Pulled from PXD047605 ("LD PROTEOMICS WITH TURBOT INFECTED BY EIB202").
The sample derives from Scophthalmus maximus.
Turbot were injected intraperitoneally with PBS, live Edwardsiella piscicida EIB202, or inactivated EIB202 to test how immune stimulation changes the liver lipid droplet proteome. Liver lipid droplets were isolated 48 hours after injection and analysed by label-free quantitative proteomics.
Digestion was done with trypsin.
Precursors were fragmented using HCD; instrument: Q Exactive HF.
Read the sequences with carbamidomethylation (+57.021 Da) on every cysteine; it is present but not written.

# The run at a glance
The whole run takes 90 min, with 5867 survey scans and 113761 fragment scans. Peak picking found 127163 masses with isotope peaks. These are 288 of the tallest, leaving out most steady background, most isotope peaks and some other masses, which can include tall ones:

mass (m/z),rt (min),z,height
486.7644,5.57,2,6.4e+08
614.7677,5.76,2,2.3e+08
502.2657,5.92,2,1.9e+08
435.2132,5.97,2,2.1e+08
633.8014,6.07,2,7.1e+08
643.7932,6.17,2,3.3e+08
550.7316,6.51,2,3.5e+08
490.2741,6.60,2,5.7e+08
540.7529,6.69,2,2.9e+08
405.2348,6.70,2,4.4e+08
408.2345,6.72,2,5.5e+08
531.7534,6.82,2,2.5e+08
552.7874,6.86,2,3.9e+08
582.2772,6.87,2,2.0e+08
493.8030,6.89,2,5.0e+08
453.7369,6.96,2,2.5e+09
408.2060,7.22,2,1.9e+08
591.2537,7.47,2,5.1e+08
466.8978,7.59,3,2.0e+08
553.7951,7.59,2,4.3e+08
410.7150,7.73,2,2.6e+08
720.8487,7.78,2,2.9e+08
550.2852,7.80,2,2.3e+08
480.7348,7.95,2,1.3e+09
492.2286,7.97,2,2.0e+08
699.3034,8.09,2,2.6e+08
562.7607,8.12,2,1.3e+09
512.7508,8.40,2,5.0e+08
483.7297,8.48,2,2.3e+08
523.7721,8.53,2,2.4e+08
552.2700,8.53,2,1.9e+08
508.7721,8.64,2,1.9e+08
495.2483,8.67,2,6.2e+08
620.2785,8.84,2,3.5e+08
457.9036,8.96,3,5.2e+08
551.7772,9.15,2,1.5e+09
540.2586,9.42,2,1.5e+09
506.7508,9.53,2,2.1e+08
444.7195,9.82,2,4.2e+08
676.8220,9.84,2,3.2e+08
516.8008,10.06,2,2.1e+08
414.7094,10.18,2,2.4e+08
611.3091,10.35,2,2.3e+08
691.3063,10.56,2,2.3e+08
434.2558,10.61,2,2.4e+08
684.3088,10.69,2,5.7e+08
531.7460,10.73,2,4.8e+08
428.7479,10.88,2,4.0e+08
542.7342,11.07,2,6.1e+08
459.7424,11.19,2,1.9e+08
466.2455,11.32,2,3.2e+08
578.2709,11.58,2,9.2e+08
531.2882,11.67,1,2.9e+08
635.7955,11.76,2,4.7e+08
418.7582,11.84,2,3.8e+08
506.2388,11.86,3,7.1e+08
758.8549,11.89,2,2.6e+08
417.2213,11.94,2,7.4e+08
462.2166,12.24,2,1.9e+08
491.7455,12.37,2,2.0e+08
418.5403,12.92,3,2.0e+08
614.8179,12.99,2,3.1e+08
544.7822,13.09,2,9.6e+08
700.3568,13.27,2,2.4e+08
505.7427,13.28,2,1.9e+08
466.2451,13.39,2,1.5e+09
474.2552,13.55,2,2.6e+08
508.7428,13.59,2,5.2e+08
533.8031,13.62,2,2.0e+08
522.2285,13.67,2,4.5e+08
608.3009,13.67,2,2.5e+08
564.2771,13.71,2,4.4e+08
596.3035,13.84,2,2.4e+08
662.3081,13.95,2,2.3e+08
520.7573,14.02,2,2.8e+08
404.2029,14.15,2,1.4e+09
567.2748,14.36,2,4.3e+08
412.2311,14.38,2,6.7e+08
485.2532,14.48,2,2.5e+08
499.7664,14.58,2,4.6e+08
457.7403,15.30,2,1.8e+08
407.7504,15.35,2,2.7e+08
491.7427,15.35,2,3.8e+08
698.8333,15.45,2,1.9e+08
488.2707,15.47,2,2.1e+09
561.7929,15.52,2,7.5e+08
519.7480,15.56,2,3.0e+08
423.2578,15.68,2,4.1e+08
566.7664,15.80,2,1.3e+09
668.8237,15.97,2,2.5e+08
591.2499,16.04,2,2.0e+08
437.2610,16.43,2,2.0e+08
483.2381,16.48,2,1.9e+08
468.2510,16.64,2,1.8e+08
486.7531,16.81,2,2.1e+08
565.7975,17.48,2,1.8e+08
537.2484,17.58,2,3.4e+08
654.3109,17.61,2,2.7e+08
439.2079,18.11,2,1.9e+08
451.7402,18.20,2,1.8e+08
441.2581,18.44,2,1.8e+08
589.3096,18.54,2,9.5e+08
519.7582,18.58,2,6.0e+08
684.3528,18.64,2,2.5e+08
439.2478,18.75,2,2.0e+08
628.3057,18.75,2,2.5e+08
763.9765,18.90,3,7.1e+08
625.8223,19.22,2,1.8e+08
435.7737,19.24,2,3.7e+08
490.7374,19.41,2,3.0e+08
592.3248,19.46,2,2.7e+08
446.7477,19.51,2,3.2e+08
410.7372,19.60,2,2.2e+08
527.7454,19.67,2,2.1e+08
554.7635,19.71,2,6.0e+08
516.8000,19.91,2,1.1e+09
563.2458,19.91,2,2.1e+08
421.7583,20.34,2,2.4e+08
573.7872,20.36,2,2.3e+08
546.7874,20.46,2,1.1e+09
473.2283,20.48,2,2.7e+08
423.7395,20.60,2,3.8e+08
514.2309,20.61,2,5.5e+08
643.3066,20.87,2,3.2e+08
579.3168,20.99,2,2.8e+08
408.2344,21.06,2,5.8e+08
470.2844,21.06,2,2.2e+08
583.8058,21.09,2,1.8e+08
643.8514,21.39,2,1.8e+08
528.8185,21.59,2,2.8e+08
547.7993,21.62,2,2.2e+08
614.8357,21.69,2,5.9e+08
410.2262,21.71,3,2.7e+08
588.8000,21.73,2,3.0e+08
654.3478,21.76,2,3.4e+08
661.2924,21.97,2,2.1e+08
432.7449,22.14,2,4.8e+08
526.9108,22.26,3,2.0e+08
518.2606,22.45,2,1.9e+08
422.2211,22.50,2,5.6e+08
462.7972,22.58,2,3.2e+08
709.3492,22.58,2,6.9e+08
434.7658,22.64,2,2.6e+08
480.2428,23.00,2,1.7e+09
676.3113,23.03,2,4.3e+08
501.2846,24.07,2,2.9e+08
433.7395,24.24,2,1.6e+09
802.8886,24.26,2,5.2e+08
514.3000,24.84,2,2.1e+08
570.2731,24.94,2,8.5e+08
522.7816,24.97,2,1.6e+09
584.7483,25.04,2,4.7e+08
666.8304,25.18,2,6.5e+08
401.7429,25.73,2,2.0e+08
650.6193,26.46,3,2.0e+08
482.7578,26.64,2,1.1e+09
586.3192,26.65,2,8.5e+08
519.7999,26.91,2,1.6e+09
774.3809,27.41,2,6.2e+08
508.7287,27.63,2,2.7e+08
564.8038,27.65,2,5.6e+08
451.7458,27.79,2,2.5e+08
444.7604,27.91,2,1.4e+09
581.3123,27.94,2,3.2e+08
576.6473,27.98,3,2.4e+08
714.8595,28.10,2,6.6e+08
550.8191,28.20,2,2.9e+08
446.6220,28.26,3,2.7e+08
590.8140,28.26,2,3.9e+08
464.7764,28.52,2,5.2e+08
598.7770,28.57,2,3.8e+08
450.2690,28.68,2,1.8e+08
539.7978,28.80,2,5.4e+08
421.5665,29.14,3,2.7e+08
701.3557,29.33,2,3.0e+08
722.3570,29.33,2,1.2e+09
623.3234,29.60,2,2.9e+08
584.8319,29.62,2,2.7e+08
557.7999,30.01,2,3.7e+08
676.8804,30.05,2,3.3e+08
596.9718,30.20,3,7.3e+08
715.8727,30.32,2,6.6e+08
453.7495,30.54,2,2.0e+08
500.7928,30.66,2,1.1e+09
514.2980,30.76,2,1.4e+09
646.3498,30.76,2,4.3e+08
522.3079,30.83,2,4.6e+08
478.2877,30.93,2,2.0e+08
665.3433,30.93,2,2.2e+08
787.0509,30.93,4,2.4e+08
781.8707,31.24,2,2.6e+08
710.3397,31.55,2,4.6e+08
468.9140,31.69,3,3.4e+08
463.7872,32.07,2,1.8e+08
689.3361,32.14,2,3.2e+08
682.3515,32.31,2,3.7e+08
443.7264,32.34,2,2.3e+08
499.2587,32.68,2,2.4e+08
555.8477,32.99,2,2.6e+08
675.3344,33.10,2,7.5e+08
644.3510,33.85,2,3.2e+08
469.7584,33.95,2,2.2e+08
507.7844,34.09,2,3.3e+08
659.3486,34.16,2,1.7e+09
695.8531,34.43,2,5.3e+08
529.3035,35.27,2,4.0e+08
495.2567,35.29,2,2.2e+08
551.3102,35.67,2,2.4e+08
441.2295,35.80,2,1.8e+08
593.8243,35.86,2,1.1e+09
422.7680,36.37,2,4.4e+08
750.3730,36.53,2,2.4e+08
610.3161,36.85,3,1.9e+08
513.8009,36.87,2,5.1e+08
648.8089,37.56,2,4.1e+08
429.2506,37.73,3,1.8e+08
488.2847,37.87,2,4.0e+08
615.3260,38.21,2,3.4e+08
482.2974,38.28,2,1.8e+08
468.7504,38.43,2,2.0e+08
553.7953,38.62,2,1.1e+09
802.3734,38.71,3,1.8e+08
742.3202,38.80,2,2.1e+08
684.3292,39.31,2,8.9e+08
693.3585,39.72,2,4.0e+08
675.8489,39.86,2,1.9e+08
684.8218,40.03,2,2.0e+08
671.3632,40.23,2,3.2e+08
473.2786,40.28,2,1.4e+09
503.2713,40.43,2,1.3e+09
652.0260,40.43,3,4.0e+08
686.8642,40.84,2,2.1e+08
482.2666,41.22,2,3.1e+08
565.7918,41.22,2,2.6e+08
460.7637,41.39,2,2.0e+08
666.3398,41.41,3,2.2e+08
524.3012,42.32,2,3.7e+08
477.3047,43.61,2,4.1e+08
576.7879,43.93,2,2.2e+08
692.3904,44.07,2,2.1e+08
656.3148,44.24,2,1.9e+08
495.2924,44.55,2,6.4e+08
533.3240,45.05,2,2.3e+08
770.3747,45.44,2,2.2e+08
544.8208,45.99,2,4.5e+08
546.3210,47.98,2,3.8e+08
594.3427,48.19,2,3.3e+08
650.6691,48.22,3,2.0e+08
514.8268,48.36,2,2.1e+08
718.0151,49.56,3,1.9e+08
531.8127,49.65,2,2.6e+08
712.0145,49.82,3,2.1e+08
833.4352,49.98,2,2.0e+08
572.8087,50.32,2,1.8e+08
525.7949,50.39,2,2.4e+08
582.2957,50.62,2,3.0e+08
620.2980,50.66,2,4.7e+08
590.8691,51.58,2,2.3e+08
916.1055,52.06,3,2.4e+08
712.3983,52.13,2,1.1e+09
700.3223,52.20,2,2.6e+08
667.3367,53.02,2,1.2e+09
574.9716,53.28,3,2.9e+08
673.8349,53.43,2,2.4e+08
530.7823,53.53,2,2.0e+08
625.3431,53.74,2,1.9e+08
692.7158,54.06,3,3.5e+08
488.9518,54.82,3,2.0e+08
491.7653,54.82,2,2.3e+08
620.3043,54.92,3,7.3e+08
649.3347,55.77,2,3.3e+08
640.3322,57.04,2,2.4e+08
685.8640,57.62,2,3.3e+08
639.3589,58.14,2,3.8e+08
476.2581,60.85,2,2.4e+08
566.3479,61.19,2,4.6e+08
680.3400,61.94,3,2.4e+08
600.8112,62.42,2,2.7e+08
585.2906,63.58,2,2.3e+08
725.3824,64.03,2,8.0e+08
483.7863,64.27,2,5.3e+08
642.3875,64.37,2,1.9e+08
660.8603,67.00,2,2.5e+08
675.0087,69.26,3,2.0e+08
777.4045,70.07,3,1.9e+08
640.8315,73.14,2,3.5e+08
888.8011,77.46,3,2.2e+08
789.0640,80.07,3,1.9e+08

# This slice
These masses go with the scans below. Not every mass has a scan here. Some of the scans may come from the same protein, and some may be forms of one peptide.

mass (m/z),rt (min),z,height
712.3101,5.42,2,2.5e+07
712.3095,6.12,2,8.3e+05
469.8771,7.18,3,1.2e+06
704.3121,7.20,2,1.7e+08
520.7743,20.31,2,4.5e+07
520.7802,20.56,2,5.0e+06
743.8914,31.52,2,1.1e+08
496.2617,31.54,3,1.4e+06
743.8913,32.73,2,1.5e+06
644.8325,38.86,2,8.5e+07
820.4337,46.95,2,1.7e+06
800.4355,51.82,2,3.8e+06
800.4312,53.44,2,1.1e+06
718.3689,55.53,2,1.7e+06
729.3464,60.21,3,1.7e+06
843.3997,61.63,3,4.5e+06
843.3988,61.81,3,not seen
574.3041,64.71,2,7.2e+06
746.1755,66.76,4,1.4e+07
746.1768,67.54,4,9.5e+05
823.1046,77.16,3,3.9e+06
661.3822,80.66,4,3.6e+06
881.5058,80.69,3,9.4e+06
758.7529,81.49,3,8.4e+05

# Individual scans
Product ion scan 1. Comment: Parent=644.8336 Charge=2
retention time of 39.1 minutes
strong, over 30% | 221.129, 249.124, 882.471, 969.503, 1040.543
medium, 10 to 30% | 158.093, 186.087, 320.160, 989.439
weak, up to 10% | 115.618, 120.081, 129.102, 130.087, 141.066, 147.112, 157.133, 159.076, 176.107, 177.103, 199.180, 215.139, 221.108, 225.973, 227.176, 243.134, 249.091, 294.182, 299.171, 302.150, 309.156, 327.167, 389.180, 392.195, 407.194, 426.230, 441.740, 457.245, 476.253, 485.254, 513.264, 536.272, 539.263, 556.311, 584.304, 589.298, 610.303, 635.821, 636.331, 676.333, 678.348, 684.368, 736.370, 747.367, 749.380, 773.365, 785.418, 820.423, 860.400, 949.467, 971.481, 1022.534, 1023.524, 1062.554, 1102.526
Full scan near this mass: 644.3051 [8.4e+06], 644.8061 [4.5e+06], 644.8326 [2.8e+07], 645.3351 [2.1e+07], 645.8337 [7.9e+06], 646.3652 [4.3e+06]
Leading candidate: TFASPTQVYFK - secure, 99%
From: ATP synthase F(1) complex subunit delta, mitochondrial (atp5f1d, A0A8D3AKI0)
Peak assignments:
ion	m/z
y1	147.112
y2	294.182
y3	457.245
y4	556.311
y5	684.368
y6	785.418
y7	882.471
y7++	441.740
y8	969.503
y8++	485.254
y9	1040.543
b2	249.124
b3	320.160
b4	407.194
y1-H2O	129.102
y1-NH3	130.087
y8-H2O++	476.253
y9-H2O	1022.534
y9-NH3	1023.524
b3-H2O	302.150
b4-H2O	389.180
a2	221.129
precursor-H2O++	635.821
internal AS-H2O	141.066
internal AS	159.076
internal PTQ-H2O	309.156
internal PTQ	327.167
internal PTQVY	589.298
internal PTQVYF	736.370
imm. F	120.081

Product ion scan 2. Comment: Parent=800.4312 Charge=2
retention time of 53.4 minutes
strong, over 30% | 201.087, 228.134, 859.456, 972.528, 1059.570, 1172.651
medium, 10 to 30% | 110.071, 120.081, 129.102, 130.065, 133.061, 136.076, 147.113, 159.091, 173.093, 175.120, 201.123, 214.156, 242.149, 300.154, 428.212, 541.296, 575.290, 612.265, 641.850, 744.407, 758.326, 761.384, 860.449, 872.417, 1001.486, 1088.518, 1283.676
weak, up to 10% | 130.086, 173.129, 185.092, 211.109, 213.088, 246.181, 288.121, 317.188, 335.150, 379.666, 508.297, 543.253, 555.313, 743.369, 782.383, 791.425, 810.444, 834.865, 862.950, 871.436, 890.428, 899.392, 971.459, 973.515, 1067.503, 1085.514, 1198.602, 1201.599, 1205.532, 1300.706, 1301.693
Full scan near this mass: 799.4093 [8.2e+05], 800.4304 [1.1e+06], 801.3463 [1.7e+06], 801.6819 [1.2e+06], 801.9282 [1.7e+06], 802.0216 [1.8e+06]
Leading candidate: AEVQISIDANEAIVK - secure, 99%
From: ATP synthase F(1) complex subunit delta, mitochondrial (atp5f1d, A0A8D3AKI0)
Peak assignments:
ion	m/z
y1	147.113
y2	246.181
y8	859.456
y9	972.528
y10	1059.570
y11	1172.651
y12	1300.706
b2	201.087
b3	300.154
b4	428.212
b5	541.296
y1-H2O	129.102
y1-NH3	130.086
y12-NH3	1283.676
y12-H2O++	641.850
a2	173.093
precursor-H2O++	791.425
internal IS-CO	173.129
internal IS	201.123
internal QI-CO	214.156
internal VQ	228.134
internal QI	242.149

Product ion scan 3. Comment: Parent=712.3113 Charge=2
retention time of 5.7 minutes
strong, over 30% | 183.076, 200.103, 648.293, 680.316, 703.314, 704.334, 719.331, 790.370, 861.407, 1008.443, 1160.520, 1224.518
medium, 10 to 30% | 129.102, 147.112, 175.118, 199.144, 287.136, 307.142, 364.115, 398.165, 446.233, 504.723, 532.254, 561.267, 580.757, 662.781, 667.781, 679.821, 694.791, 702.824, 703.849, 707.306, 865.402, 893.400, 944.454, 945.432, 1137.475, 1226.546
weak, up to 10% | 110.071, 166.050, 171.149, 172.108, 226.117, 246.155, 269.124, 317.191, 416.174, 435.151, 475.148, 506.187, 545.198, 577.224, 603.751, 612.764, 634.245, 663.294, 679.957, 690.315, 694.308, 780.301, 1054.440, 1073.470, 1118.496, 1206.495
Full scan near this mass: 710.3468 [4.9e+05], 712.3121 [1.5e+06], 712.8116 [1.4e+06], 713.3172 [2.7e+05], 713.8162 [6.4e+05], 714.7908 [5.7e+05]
Leading candidate: AQSEM[Oxidation]AAASDEAAR - secure, 99%
From: ATP synthase F(1) complex subunit delta, mitochondrial (atp5f1d, A0A8D3AKI0)
Peak assignments:
ion	m/z
y1	175.118
y2	246.155
y3	317.191
y4	446.233
y5	561.267
y6	648.293
y7	719.331
y8	790.370
y9	861.407
y10	1008.443
y10++	504.723
y11	1137.475
y12	1224.518
y12++	612.764
b2	200.103
b3	287.136
b4	416.174
b6	634.245
y12-CH4SO	1160.520
y12-H2O	1206.495
y12-H2O++	603.751
y13-H2O++	667.781
b2-NH3	183.076
b3-H2O	269.124
b4-H2O	398.165
b5-H2O	545.198
a2	172.108
precursor-H2O++	703.314
internal SEM[Oxidation]	364.115
internal SEM[Oxidation]A	435.151

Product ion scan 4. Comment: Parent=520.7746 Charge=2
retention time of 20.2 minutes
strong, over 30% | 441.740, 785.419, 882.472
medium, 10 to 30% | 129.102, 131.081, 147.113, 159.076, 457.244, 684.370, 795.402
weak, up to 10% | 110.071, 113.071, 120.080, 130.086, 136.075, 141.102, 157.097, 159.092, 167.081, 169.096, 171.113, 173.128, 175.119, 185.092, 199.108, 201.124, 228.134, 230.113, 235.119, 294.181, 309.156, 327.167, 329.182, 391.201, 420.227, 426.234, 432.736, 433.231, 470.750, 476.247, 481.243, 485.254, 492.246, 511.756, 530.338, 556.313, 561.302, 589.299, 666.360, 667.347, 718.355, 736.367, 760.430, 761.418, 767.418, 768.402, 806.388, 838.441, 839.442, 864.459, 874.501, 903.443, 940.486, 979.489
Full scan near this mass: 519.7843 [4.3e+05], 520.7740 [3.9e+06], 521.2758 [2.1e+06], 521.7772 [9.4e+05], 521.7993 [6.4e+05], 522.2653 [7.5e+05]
Compared with scan 1, the neutral mass is about 248.12 Da lighter. The peaks in common include scan 1's y2, y3, y4, y5, y6, y7, y7++ and y8++. Shifted by that mass: scan 1's b4 to 159.076 (b2 here).
Leading candidate: ASPTQVYFK - secure, 99%
From: ATP synthase F(1) complex subunit delta, mitochondrial (atp5f1d, A0A8D3AKI0)
Peak assignments:
ion	m/z
y1	147.113
y2	294.181
y3	457.244
y4	556.313
y5	684.370
y6	785.419
y7	882.472
y7++	441.740
y8++	485.254
b2	159.076
y1-H2O	129.102
y1-NH3	130.086
y5-NH3	667.347
y7-H2O	864.459
y7-H2O++	432.736
y8-H2O++	476.247
a2	131.081
a3	228.134
internal SP-CO	157.097
internal SP-H2O	167.081
internal PT-CO	171.113
internal SP	185.092
internal PT	199.108
internal TQ	230.113
internal PTQ-H2O	309.156
internal PTQ	327.167
internal TQV	329.182
internal PTQV	426.234
internal TQVY	492.246
internal PTQVY	589.299
internal PTQVYF	736.367
imm. F	120.080
imm. Y	136.075

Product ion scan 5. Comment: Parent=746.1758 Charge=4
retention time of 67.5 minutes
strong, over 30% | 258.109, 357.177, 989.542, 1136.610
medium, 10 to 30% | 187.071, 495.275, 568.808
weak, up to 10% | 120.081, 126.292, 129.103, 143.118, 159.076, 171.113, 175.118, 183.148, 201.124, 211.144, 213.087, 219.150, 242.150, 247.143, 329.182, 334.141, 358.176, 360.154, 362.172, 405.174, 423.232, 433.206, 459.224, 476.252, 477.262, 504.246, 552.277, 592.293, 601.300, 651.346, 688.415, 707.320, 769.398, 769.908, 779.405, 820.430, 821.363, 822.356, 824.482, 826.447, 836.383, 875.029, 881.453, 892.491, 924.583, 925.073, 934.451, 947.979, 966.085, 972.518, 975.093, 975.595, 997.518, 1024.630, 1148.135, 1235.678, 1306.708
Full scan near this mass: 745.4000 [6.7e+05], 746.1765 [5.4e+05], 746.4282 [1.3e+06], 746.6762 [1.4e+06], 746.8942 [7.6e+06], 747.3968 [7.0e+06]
Leading candidate: GILPAHVPTLQVLRPGVVTVLNDDGSSVK - probable, 90%
From: ATP synthase F(1) complex subunit delta, mitochondrial (atp5f1d, A0A8D3AKI0)
Peak assignments:
ion	m/z
y5	477.262
y6	592.293
y7	707.320
y8	821.363
y9	934.451
b2	171.113
b7	688.415
b17++	875.029
b19++	975.093
b20++	1024.630
y1-H2O	129.103
b19-H2O++	966.085
a2	143.118
b19++ M+1	975.595

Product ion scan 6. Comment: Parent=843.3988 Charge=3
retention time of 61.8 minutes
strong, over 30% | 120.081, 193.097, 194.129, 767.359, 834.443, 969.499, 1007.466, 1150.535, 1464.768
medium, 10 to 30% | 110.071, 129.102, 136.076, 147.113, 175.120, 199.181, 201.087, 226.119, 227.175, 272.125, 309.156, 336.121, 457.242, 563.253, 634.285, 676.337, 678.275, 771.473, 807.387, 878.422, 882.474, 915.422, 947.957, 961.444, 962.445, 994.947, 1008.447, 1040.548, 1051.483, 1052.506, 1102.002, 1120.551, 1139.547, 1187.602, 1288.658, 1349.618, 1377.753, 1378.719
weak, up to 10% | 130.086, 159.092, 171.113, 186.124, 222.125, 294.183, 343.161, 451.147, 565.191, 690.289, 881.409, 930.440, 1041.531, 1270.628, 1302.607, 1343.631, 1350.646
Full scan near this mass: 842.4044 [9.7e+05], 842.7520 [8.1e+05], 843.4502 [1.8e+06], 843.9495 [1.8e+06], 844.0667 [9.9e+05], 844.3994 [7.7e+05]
Compared with scan 1, this peptide measures about 1239.52 Da heavier. Recurring here: that scan's y1, y2, y3, y7, y8 and y9.
Leading candidate: AEAAYGAPQM[Oxidation]SFTFASPTQVYFK - probable, 95%
From: ATP synthase F(1) complex subunit delta, mitochondrial (atp5f1d, A0A8D3AKI0)
Peak assignments:
ion	m/z
y1	147.113
y2	294.183
y3	457.242
y7	882.474
y8	969.499
y9	1040.548
y10	1187.602
y11	1288.658
y16++	947.957
b2	201.087
b3	272.125
b4	343.161
b6	563.253
b7	634.285
y1-H2O	129.102
y1-NH3	130.086
internal GAP	226.119
imm. F	120.081
imm. Y	136.076

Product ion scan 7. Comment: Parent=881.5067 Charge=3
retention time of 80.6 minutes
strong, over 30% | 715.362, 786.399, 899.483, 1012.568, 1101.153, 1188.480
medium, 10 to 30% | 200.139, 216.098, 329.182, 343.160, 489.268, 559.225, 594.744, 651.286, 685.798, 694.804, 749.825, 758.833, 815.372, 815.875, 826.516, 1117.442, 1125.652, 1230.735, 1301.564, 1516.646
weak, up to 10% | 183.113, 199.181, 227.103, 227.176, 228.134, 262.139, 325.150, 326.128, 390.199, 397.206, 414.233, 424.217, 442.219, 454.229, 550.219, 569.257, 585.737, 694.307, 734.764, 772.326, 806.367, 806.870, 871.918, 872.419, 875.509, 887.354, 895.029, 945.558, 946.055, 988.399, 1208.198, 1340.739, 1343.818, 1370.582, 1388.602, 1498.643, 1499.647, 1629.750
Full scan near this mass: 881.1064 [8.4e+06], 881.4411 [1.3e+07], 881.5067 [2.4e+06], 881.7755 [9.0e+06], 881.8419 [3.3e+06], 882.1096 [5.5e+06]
Leading candidate: QVDVPTLTGAFGILPAHVPTLQVLR - probable, 90%
From: ATP synthase F(1) complex subunit delta, mitochondrial (atp5f1d, A0A8D3AKI0)
Peak assignments:
ion	m/z
y7	826.516
y11	1230.735
y12	1343.818
y17++	895.029
y18++	945.558
y21++	1101.153
y23++	1208.198
b2	228.134
b3	343.160
b3-H2O	325.150
b4-H2O	424.217
a2	200.139
precursor-H2O+++	875.509
y18++ M+1	946.055

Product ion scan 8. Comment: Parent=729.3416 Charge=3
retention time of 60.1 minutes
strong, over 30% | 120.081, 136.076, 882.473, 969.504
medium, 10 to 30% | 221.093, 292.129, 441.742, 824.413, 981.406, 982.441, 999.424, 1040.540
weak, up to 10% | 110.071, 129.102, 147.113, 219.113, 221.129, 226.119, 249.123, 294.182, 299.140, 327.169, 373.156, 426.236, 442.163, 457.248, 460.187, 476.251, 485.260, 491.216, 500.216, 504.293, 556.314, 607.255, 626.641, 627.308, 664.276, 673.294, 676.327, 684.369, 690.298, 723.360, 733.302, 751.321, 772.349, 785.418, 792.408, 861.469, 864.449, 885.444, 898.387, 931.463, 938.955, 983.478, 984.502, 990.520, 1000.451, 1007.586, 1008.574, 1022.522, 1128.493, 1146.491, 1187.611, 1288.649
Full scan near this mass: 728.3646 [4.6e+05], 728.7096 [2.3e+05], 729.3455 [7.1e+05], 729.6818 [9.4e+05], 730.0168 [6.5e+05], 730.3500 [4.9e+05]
Against scan 6, this peptide measures about 342.17 Da lighter. Recurring here: scan 6's y1, y2, y3, y7, y8, y9, y10 and y11.
Leading candidate: YGAPQM[Oxidation]SFTFASPTQVYFK - probable, 85%
From: ATP synthase F(1) complex subunit delta, mitochondrial (atp5f1d, A0A8D3AKI0)
Peak assignments:
ion	m/z
y1	147.113
y2	294.182
y3	457.248
y4	556.314
y5	684.369
y6	785.418
y7	882.473
y7++	441.742
y8	969.504
y8++	485.260
y9	1040.540
y10	1187.611
y11	1288.649
y17++	983.478
b2	221.093
b3	292.129
b6	664.276
b7	751.321
b8	898.387
b9	999.424
b10	1146.491
y1-H2O	129.102
y7-H2O	864.449
y8-H2O++	476.251
y9-H2O	1022.522
y16-H2O++	938.955
b5-NH3	500.216
b7-H2O	733.302
b9-H2O	981.406
b10-H2O	1128.493
internal FA	219.113
internal FT-CO	221.129
internal PQ	226.119
internal FT	249.123
internal PTQ	327.169
internal PQM[Oxidation]	373.156
internal PTQV	426.236
internal PQM[Oxidation]S	460.187
internal PQM[Oxidation]SF	607.255
imm. F	120.081
imm. Y	136.076

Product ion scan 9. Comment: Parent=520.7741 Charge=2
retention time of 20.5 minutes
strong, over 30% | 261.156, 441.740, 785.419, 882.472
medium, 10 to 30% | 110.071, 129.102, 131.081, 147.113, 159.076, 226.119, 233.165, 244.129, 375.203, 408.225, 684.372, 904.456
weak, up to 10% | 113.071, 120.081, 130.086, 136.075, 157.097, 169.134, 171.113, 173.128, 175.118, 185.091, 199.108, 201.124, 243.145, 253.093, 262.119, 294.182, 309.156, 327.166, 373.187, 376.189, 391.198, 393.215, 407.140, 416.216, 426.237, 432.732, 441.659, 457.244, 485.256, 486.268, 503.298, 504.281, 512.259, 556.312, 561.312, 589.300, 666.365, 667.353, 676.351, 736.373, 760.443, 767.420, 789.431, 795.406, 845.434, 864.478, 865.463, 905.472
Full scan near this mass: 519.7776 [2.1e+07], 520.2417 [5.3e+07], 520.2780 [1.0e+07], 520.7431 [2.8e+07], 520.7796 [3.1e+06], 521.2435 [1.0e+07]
The same precursor as scan 4 and at about the same time. The peaks in common include that scan's y2, y3, y4, y5, y6, y7, y7++ and y8++.
Leading candidate: ASPTQVYFK - secure, 99%
From: ATP synthase F(1) complex subunit delta, mitochondrial (atp5f1d, A0A8D3AKI0)
Peak assignments:
ion	m/z
y1	147.113
y2	294.182
y3	457.244
y4	556.312
y5	684.372
y6	785.419
y6++	393.215
y7	882.472
y7++	441.740
y8++	485.256
b2	159.076
y1-H2O	129.102
y1-NH3	130.086
y7-H2O++	432.732
a2	131.081
precursor-NH3++	512.259
internal SP-CO	157.097
internal PT-CO	171.113
internal SP	185.091
internal PT	199.108
internal PTQ-H2O	309.156
internal PTQ	327.166
internal QVY	391.198
internal PTQV	426.237
internal PTQVY	589.300
imm. F	120.081
imm. Y	136.075

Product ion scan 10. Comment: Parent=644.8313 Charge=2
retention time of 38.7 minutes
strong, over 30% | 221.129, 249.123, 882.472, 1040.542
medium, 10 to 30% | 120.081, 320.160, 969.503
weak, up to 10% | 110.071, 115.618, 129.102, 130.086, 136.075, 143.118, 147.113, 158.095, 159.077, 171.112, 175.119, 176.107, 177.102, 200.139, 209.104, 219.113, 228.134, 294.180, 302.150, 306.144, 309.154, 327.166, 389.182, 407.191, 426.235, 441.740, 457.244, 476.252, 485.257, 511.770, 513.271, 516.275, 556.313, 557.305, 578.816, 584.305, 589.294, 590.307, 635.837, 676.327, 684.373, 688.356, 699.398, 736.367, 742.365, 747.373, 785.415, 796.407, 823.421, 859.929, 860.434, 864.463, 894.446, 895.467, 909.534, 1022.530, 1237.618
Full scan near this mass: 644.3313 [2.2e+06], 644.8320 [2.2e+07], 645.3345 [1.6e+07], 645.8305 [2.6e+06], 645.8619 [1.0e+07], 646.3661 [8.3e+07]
Same precursor as scan 1 and at about the same time. Recurring here: scan 1's y4, y5, y6, y7, y7++, y8, y8++ and y9.
Leading candidate: TFASPTQVYFK - secure, 99%
From: ATP synthase F(1) complex subunit delta, mitochondrial (atp5f1d, A0A8D3AKI0)
Peak assignments:
ion	m/z
y1	147.113
y2	294.180
y3	457.244
y4	556.313
y5	684.373
y6	785.415
y7	882.472
y7++	441.740
y8	969.503
y8++	485.257
y9	1040.542
b2	249.123
b3	320.160
b4	407.191
y1-H2O	129.102
y1-NH3	130.086
y7-H2O	864.463
y8-H2O++	476.252
y9-H2O	1022.530
y9-H2O++	511.770
b3-H2O	302.150
b4-H2O	389.182
a2	221.129
internal AS	159.077
internal QV-CO	200.139
internal FA	219.113
internal QV	228.134
internal FAS	306.144
internal PTQ-H2O	309.154
internal PTQ	327.166
internal PTQV	426.235
internal PTQVY	589.294
internal PTQVYF	736.367
imm. F	120.081
imm. Y	136.075

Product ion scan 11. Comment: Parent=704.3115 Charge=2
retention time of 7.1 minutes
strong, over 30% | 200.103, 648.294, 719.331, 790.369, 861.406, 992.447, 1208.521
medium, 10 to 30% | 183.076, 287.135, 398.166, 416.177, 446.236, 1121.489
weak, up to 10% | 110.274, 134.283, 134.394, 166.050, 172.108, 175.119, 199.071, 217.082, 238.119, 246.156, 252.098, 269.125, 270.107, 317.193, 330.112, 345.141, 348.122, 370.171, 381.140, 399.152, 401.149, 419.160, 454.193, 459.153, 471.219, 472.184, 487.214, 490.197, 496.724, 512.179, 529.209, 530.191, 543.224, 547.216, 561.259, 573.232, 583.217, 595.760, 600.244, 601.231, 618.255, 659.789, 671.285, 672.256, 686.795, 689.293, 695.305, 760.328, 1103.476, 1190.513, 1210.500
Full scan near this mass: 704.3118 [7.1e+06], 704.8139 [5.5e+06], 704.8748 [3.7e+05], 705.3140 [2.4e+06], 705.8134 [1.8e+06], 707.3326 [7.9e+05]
Compared with scan 3, this peptide measures about 16.00 Da lighter. The peaks in common include that scan's y2, y3, y4, y5, y6, y7, y8 and y9. Shifted by that mass, divided by the ion's charge: that scan's b6 to 618.255, y10 to 992.447, y10++ to 496.724, y11 to 1121.489, y12 to 1208.521.
Leading candidate: AQSEMAAASDEAAR - secure, 99%
From: ATP synthase F(1) complex subunit delta, mitochondrial (atp5f1d, A0A8D3AKI0)
Peak assignments:
ion	m/z
y1	175.119
y2	246.156
y3	317.193
y4	446.236
y5	561.259
y6	648.294
y7	719.331
y8	790.369
y9	861.406
y10	992.447
y10++	496.724
y11	1121.489
y12	1208.521
b2	200.103
b3	287.135
b4	416.177
b5	547.216
b6	618.255
b7	689.293
b8	760.328
y11-H2O	1103.476
y12-H2O	1190.513
y12-H2O++	595.760
y13-H2O++	659.789
b2-NH3	183.076
b3-H2O	269.125
b3-NH3	270.107
b4-H2O	398.166
b4-NH3	399.152
b5-H2O	529.209
b5-NH3	530.191
b6-H2O	600.244
b6-NH3	601.231
b7-H2O	671.285
a2	172.108
precursor-H2O++	695.305
internal SE-H2O	199.071
internal SE	217.082
internal SEM-H2O	330.112
internal QSE	345.141
internal SEM	348.122
internal SEMA	419.160

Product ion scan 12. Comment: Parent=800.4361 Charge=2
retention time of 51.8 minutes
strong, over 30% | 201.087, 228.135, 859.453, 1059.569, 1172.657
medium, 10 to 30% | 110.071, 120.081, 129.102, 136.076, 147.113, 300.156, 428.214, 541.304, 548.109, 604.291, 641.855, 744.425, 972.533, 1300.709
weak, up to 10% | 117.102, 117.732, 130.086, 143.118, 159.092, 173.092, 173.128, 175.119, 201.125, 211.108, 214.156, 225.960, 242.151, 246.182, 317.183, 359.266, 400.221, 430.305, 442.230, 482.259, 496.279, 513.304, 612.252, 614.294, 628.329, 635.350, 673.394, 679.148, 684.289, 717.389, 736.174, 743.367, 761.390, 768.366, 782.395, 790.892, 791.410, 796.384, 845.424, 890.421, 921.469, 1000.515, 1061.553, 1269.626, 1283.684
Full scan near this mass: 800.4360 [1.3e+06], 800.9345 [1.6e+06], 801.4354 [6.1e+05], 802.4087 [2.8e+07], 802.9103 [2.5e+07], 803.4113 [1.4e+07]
Same precursor as scan 2, but 2 min earlier. Shared peaks include scan 2's b5, y1, y2, y8, y9, y10, y11 and y12.
Leading candidate: AEVQISIDANEAIVK - secure, 99%
From: ATP synthase F(1) complex subunit delta, mitochondrial (atp5f1d, A0A8D3AKI0)
Peak assignments:
ion	m/z
y1	147.113
y2	246.182
y3	359.266
y4	430.305
y6	673.394
y7	744.425
y8	859.453
y9	972.533
y10	1059.569
y11	1172.657
y12	1300.709
b2	201.087
b3	300.156
b4	428.214
b5	541.304
b6	628.329
y1-H2O	129.102
y1-NH3	130.086
y12-NH3	1283.684
y12-H2O++	641.855
a2	173.092
a4	400.221
a5	513.304
internal IS-CO	173.128
internal IS	201.125
internal QI-CO	214.156
internal VQ	228.135
internal QI	242.151

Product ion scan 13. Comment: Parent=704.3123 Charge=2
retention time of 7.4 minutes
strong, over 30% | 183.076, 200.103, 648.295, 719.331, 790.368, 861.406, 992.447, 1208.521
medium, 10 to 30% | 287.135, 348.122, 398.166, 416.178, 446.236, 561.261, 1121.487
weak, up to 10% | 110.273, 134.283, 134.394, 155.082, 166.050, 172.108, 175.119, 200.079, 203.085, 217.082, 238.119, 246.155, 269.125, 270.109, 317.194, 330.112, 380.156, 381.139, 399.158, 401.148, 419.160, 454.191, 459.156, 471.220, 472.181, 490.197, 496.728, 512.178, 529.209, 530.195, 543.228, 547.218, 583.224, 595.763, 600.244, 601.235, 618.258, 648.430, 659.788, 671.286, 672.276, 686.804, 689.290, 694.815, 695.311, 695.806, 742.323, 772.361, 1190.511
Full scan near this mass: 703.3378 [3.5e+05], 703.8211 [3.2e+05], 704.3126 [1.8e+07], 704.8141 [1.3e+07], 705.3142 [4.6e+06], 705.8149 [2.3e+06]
Same precursor as scan 11 and at about the same time. Shared peaks include scan 11's y6, y7, y8, y9, y10, y10++, y11 and y12.
Leading candidate: AQSEMAAASDEAAR - secure, 99%
From: ATP synthase F(1) complex subunit delta, mitochondrial (atp5f1d, A0A8D3AKI0)
Peak assignments:
ion	m/z
y1	175.119
y2	246.155
y3	317.194
y4	446.236
y5	561.261
y6	648.295
y7	719.331
y8	790.368
y9	861.406
y10	992.447
y10++	496.728
y11	1121.487
y12	1208.521
b2	200.103
b3	287.135
b4	416.178
b5	547.218
b6	618.258
b7	689.290
y8-H2O	772.361
y12-H2O	1190.511
y12-H2O++	595.763
y13-H2O++	659.788
b2-NH3	183.076
b3-H2O	269.125
b3-NH3	270.109
b4-H2O	398.166
b5-H2O	529.209
b5-NH3	530.195
b6-H2O	600.244
b7-H2O	671.286
b8-H2O	742.323
a2	172.108
precursor-H2O++	695.311
internal MA	203.085
internal SE	217.082
internal SEM-H2O	330.112
internal SEM	348.122
internal SEMA	419.160
precursor-H2O++ M+1	695.806

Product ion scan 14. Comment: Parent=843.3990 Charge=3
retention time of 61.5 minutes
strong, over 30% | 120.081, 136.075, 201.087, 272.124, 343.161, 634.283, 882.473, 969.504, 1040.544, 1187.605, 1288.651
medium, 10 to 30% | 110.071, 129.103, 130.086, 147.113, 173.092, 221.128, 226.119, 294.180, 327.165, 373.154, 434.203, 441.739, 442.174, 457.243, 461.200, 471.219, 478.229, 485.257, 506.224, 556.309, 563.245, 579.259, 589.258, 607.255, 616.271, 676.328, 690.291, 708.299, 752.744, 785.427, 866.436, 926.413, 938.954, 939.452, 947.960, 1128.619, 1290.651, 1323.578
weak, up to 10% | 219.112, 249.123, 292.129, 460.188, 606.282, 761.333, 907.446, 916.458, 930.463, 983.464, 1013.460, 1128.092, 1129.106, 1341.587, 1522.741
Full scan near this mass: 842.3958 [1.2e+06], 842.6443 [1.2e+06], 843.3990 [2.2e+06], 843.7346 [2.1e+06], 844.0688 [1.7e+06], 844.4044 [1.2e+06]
Same precursor as scan 6 and at about the same time. Shared peaks include scan 6's y2, y3, y7, y8, y9, y10, y11 and y16++.
Leading candidate: AEAAYGAPQM[Oxidation]SFTFASPTQVYFK - probable, 95%
From: ATP synthase F(1) complex subunit delta, mitochondrial (atp5f1d, A0A8D3AKI0)
Peak assignments:
ion	m/z
y1	147.113
y2	294.180
y3	457.243
y4	556.309
y6	785.427
y7	882.473
y7++	441.739
y8	969.504
y8++	485.257
y9	1040.544
y10	1187.605
y11	1288.651
y13	1522.741
y16++	947.960
y17++	983.464
b2	201.087
b3	272.124
b4	343.161
b5	506.224
b6	563.245
b7	634.283
b13	1341.587
y1-H2O	129.103
y1-NH3	130.086
y16-H2O++	938.954
y16-NH3++	939.452
b7-H2O	616.271
b13-H2O	1323.578
a2	173.092
a5	478.229
internal FA	219.112
internal FT-CO	221.128
internal PQ	226.119
internal FT	249.123
internal AYG	292.129
internal PTQ	327.165
internal PQM[Oxidation]	373.154
internal PQM[Oxidation]S	460.188
internal PQM[Oxidation]SF	607.255
internal PQM[Oxidation]SFT	708.299
imm. F	120.081
imm. Y	136.075

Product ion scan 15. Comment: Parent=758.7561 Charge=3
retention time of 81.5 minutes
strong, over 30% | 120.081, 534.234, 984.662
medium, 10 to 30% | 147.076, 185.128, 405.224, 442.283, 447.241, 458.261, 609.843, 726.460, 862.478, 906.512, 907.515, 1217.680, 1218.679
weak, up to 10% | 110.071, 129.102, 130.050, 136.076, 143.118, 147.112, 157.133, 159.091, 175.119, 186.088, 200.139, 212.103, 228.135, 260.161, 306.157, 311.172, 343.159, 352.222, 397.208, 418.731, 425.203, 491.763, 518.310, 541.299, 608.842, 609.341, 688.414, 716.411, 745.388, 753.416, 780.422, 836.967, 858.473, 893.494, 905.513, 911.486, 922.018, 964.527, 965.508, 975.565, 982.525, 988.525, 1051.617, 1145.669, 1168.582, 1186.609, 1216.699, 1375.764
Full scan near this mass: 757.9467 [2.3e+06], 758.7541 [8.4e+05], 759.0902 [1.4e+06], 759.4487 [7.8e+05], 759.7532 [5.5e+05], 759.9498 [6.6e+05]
Compared with scan 7, the neutral mass is about 368.25 Da lighter. Recurring here: scan 7's b2 and b3. Shifted by that mass: scan 7's y7 to 458.261 (y4 here), y11 to 862.478 (y8 here), y12 to 975.565 (y9 here).
Leading candidate: QVDVPTLTGAFGILPAHVPTLQ - secure, 99%
From: ATP synthase F(1) complex subunit delta, mitochondrial (atp5f1d, A0A8D3AKI0)
Peak assignments:
ion	m/z
y1	147.076
y2	260.161
y4	458.261
y8	862.478
y9	975.565
y11	1145.669
b2	228.135
b3	343.159
b7	753.416
b9	911.486
b10	982.525
b12	1186.609
y1-NH3	130.050
b4-NH3	425.203
a2	200.139
internal PAH	306.157
internal PAHV	405.224
internal PTLTGA	541.299
imm. H	110.071
imm. F	120.081

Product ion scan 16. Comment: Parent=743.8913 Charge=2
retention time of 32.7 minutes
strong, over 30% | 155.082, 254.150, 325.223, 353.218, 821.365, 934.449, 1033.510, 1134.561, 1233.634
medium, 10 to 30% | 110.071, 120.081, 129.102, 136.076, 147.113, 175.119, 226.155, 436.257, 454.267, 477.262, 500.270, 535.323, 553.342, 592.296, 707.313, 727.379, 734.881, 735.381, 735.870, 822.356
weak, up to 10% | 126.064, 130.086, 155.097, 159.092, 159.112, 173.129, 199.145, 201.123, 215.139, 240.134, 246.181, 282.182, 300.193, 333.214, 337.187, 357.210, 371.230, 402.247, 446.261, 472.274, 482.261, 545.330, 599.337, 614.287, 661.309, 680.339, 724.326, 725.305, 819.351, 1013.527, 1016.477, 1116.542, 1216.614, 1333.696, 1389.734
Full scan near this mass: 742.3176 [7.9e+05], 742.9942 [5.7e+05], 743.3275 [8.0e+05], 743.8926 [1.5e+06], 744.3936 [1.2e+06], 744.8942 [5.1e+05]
Relative to scan 5, the neutral mass is about 1494.91 Da lighter. Shared peaks include scan 5's y5, y6, y8 and y9.
Leading candidate: PGVVTVLNDDGSSVK - secure, 99%
From: ATP synthase F(1) complex subunit delta, mitochondrial (atp5f1d, A0A8D3AKI0)
Peak assignments:
ion	m/z
y1	147.113
y2	246.181
y3	333.214
y5	477.262
y6	592.296
y8	821.365
y9	934.449
y10	1033.510
y11	1134.561
y12	1233.634
y14	1389.734
b2	155.082
b3	254.150
b4	353.218
b5	454.267
y1-H2O	129.102
y1-NH3	130.086
y12-NH3	1216.614
b5-H2O	436.257
b6-H2O	535.323
a3	226.155
a4	325.223
precursor-H2O++	734.881
precursor-NH3++	735.381
internal VT-CO	173.129
internal VV	199.145
internal VT	201.123
internal VVT-H2O	282.182
internal VVT	300.193

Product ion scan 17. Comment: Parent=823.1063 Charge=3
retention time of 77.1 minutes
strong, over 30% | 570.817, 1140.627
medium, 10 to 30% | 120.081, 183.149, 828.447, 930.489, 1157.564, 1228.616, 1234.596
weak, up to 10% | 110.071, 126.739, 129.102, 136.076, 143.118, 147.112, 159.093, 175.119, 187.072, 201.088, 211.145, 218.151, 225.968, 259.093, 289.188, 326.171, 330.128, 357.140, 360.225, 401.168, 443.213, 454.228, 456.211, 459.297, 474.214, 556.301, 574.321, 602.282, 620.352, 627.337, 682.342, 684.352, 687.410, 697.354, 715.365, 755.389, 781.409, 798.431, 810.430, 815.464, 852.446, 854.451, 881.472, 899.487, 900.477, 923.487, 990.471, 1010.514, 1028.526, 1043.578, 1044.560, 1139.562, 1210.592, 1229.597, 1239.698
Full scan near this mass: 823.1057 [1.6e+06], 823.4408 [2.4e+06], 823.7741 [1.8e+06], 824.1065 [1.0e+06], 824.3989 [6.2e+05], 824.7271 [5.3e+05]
Leading candidate: ADSTVQLLAEEAVPLDQLDVAAAK - secure, 99%
From: ATP synthase F(1) complex subunit delta, mitochondrial (atp5f1d, A0A8D3AKI0)
Peak assignments:
ion	m/z
y1	147.112
y2	218.151
y3	289.188
y4	360.225
y5	459.297
y6	574.321
y7	687.410
y8	815.464
y9	930.489
y10	1043.578
y11	1140.627
y11++	570.817
y12	1239.698
y12++	620.352
b2	187.072
b5	474.214
b6	602.282
b7	715.365
b8	828.447
b9	899.487
b10	1028.526
b11	1157.564
b12	1228.616
y1-H2O	129.102
y8-NH3	798.431
b4-H2O	357.140
b5-H2O	456.211
b7-H2O	697.354
b8-H2O	810.430
b9-H2O	881.472
b10-H2O	1010.514
b11-H2O	1139.562
b12-H2O	1210.592
internal PL-CO	183.149
internal AE	201.088
internal PL	211.145
internal EE	259.093
internal PLD	326.171
internal AEE	330.128
internal AEEA	401.168
internal LAEE	443.213
internal PLDQ	454.228
internal PLDQLD	682.342

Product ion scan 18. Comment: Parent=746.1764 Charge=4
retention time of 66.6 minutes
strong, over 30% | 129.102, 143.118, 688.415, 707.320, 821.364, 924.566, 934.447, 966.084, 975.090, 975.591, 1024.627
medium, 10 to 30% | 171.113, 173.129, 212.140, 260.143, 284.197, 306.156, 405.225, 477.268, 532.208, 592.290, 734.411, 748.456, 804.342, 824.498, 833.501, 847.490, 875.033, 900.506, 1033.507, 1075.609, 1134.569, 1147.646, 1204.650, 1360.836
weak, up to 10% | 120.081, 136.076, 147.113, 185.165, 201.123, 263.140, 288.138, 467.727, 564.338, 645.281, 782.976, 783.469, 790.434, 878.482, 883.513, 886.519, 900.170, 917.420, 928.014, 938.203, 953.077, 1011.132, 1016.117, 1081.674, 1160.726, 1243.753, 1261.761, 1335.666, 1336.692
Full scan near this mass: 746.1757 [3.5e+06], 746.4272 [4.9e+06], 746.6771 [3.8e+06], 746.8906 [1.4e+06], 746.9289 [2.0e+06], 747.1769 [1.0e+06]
Same precursor as scan 5. Shared peaks include that scan's b17++, b19++, b20++, y5, y6, y7, y8 and y9.
Leading candidate: GILPAHVPTLQVLRPGVVTVLNDDGSSVK - secure, 99%
From: ATP synthase F(1) complex subunit delta, mitochondrial (atp5f1d, A0A8D3AKI0)
Peak assignments:
ion	m/z
y1	147.113
y5	477.268
y6	592.290
y7	707.320
y8	821.364
y9	934.447
y9++	467.727
y10	1033.507
y11	1134.569
y17++	878.482
y18++	928.014
y22++	1147.646
y26+++	900.170
b2	171.113
b3	284.197
b7	688.415
b9	886.519
b11++	564.338
b14++	748.456
b17++	875.033
b18++	924.566
b19++	975.090
b20++	1024.627
y1-H2O	129.102
y6-NH3++	288.138
y8-NH3	804.342
y9-NH3	917.420
b19-H2O++	966.084
b20-NH3++	1016.117
a2	143.118
internal VT-CO	173.129
internal VT	201.123
internal PAH	306.156
internal PAHV	405.225
y26+++ M+1	900.506
b19++ M+1	975.591

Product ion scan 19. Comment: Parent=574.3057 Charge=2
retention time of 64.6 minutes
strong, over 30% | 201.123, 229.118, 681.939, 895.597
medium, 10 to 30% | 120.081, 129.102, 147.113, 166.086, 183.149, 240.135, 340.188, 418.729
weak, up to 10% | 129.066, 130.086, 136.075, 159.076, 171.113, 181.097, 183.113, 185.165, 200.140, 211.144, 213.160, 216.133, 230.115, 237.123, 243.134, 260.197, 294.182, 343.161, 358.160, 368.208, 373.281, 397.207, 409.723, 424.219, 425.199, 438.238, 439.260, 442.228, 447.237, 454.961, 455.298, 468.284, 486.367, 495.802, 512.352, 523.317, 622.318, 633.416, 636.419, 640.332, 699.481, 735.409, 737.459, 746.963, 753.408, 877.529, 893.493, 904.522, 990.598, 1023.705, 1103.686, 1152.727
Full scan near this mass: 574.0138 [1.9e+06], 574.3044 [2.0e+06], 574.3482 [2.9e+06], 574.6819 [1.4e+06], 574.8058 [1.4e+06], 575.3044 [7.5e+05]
Leading candidate: QVDVPTLTGAF - secure, 99%
From: ATP synthase F(1) complex subunit delta, mitochondrial (atp5f1d, A0A8D3AKI0)
Peak assignments:
ion	m/z
y1	166.086
y2	237.123
b3	343.161
b4	442.228
b6	640.332
b7	753.408
b4-H2O	424.219
b4-NH3	425.199
b6-H2O	622.318
b7-H2O	735.409
a2	200.140
imm. F	120.081

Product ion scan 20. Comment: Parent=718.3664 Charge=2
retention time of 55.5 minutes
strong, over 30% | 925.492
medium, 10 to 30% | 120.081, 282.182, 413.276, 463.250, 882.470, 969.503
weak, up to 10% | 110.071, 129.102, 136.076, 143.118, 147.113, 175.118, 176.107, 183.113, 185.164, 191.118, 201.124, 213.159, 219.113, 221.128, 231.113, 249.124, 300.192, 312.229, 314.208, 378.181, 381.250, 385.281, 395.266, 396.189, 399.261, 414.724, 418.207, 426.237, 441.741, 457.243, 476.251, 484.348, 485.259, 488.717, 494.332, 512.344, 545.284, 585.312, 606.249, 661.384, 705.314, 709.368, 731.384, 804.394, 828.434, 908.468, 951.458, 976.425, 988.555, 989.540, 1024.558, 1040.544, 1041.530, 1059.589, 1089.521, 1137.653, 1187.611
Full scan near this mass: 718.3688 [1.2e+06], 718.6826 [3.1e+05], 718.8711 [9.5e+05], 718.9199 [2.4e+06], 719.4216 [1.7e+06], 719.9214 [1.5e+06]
Against scan 1, this peptide measures about 147.07 Da heavier. The peaks in common include that scan's y1, y3, y7, y7++, y8, y8++ and y9. Shifted by that mass: scan 1's b2 to 396.189 (b3 here).
Leading candidate: FTFASPTQVYFK - secure, 99%
From: ATP synthase F(1) complex subunit delta, mitochondrial (atp5f1d, A0A8D3AKI0)
Peak assignments:
ion	m/z
y1	147.113
y3	457.243
y7	882.470
y7++	441.741
y8	969.503
y8++	485.259
y9	1040.544
y10	1187.611
b2	249.124
b3	396.189
y1-H2O	129.102
y8-H2O++	476.251
y10-H2O++	585.312
b2-H2O	231.113
b3-H2O	378.181
a2	221.128
precursor-H2O++	709.368
internal PTQV	426.237
imm. F	120.081
imm. Y	136.076

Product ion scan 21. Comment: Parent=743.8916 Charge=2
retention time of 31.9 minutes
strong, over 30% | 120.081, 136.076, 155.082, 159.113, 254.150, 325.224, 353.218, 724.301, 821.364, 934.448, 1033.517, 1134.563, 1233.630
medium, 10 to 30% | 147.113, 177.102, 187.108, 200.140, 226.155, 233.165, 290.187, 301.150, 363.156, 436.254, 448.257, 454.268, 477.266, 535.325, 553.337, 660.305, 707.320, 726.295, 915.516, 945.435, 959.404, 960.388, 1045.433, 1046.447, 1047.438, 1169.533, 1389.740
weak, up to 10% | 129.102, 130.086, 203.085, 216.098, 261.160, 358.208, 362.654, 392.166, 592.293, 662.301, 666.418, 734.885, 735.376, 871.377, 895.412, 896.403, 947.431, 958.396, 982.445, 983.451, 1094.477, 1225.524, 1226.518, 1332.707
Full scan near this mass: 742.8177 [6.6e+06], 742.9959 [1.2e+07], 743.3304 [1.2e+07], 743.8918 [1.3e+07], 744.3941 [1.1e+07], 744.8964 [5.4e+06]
The same precursor as scan 16. Recurring here: scan 16's y1, y5, y6, y8, y9, y10, y11 and y12.
Leading candidate: PGVVTVLNDDGSSVK - secure, 99%
From: ATP synthase F(1) complex subunit delta, mitochondrial (atp5f1d, A0A8D3AKI0)
Peak assignments:
ion	m/z
y1	147.113
y5	477.266
y6	592.293
y7	707.320
y8	821.364
y9	934.448
y10	1033.517
y11	1134.563
y12	1233.630
y13	1332.707
b2	155.082
b3	254.150
b4	353.218
b5	454.268
b6	553.337
b7	666.418
y1-H2O	129.102
y1-NH3	130.086
b5-H2O	436.254
b6-H2O	535.325
a3	226.155
a4	325.224
precursor-H2O++	734.885
precursor-NH3++	735.376
internal SV-CO	159.113
internal SV	187.108

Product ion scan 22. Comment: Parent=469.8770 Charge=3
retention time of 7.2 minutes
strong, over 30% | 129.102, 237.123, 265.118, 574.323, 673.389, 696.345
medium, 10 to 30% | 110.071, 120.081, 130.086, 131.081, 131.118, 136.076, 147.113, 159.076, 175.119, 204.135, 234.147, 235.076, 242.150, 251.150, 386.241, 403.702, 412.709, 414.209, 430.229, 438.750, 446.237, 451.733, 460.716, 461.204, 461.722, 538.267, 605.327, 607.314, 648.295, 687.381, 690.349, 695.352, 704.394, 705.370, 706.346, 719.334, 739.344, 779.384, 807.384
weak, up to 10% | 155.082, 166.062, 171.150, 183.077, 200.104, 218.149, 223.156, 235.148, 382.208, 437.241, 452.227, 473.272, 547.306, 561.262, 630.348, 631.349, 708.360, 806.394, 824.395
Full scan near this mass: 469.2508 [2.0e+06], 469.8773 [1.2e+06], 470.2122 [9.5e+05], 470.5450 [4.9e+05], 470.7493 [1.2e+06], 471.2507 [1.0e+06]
The same neutral mass as scan 11, at another charge and at about the same time. Shared peaks include that scan's b2, y1, y4, y5, y6 and y7.
Leading candidate: AQSEMAAASDEAAR - probable, 90%
From: ATP synthase F(1) complex subunit delta, mitochondrial (atp5f1d, A0A8D3AKI0)
Peak assignments:
ion	m/z
y1	175.119
y4	446.237
y5	561.262
y6	648.295
y7	719.334
b2	200.104
b2-NH3	183.077

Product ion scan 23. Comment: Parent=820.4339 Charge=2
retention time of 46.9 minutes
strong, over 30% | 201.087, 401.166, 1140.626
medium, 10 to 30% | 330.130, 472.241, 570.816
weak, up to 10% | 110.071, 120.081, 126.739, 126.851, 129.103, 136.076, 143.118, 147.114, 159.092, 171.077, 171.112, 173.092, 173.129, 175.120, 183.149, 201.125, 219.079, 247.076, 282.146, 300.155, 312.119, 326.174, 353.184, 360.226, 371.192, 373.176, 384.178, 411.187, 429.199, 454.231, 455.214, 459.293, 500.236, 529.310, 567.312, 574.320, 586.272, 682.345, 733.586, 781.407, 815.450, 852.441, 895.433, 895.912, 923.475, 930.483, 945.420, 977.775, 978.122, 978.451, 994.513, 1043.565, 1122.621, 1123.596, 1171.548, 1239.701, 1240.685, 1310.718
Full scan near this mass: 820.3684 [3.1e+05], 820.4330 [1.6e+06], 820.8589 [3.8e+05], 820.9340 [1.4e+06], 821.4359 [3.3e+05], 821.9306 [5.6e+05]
Relative to scan 17, the neutral mass is about 827.44 Da lighter. The peaks in common include that scan's y4, y5, y6, y9, y10, y11, y11++ and y12. Shifted by that mass: scan 17's b10 to 201.087 (b2 here), b11 to 330.130 (b3 here), b12 to 401.166 (b4 here).
Leading candidate: AEEAVPLDQLDVAAAK - secure, 99%
From: ATP synthase F(1) complex subunit delta, mitochondrial (atp5f1d, A0A8D3AKI0)
Peak assignments:
ion	m/z
y1	147.114
y4	360.226
y5	459.293
y6	574.320
y9	930.483
y10	1043.565
y11	1140.626
y11++	570.816
y12	1239.701
y13	1310.718
b2	201.087
b3	330.130
b4	401.166
b5	500.236
y1-H2O	129.103
y2-NH3	201.125
y11-H2O	1122.621
y11-NH3	1123.596
b3-H2O	312.119
a2	173.092
a5	472.241
internal AV-CO	143.118
internal AV	171.112
internal EAV-H2O	282.146
internal EAV	300.155
internal EEAV	429.199
internal PLDQ	454.231
internal PLDQL	567.312
internal PLDQLD	682.345

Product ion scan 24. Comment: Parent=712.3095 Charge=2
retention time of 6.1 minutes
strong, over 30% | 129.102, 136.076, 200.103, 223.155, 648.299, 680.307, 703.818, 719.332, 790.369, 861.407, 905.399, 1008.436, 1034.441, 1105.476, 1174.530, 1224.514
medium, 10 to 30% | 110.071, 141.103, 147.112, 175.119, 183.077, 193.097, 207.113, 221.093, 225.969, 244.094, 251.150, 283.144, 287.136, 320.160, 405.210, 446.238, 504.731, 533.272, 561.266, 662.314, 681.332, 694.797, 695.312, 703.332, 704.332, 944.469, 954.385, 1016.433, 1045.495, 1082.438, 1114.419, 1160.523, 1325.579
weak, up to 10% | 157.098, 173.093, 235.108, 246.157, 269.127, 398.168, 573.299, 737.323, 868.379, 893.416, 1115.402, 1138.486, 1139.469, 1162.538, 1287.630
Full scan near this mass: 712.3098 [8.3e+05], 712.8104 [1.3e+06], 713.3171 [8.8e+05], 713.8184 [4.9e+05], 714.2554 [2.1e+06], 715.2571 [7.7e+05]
The same precursor as scan 3 and at about the same time. Shared peaks include scan 3's y5, y6, y7, y8, y9, y10, y10++ and y12.
Leading candidate: AQSEM[Oxidation]AAASDEAAR - secure, 99%
From: ATP synthase F(1) complex subunit delta, mitochondrial (atp5f1d, A0A8D3AKI0)
Peak assignments:
ion	m/z
y1	175.119
y2	246.157
y4	446.238
y5	561.266
y6	648.299
y7	719.332
y8	790.369
y9	861.407
y10	1008.436
y10++	504.731
y12	1224.514
b2	200.103
b3	287.136
y12-CH4SO	1160.523
b2-NH3	183.077
b3-H2O	269.127
b4-H2O	398.168
precursor-CH4SO++	680.307

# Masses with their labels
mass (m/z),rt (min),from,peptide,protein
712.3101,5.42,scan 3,AQSEM[Oxidation]AAASDEAAR,atp5f1d
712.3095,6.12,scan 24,AQSEM[Oxidation]AAASDEAAR,atp5f1d
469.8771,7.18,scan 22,AQSEMAAASDEAAR,atp5f1d
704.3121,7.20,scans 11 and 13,AQSEMAAASDEAAR,atp5f1d
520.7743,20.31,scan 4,ASPTQVYFK,atp5f1d
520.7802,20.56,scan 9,ASPTQVYFK,atp5f1d
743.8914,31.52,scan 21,PGVVTVLNDDGSSVK,atp5f1d
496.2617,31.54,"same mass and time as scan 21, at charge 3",PGVVTVLNDDGSSVK,atp5f1d
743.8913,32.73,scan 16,PGVVTVLNDDGSSVK,atp5f1d
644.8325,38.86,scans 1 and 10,TFASPTQVYFK,atp5f1d
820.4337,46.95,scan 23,AEEAVPLDQLDVAAAK,atp5f1d
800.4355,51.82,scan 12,AEVQISIDANEAIVK,atp5f1d
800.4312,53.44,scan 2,AEVQISIDANEAIVK,atp5f1d
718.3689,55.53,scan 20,FTFASPTQVYFK,atp5f1d
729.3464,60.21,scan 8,YGAPQM[Oxidation]SFTFASPTQVYFK,atp5f1d
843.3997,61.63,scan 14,AEAAYGAPQM[Oxidation]SFTFASPTQVYFK,atp5f1d
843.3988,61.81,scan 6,AEAAYGAPQM[Oxidation]SFTFASPTQVYFK,atp5f1d
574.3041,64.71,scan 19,QVDVPTLTGAF,atp5f1d
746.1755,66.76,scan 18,GILPAHVPTLQVLRPGVVTVLNDDGSSVK,atp5f1d
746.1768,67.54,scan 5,GILPAHVPTLQVLRPGVVTVLNDDGSSVK,atp5f1d
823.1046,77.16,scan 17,ADSTVQLLAEEAVPLDQLDVAAAK,atp5f1d
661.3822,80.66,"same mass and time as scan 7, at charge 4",QVDVPTLTGAFGILPAHVPTLQVLR,atp5f1d
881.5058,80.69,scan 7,QVDVPTLTGAFGILPAHVPTLQVLR,atp5f1d
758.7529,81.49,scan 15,QVDVPTLTGAFGILPAHVPTLQ,atp5f1d

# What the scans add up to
- Scans 1, 2, 3, 4, 5, 6, 7, 8, 9, 10, 11, 12, 13, 14, 15, 16, 17, 18, 19, 20, 21, 22, 23 and 24: 14 peptides of ATP synthase F(1) complex subunit delta, mitochondrial (atp5f1d, A0A8D3AKI0). These scans cover residues 25-47, 53-92, 104-127 and 133-161 of its 164 residues.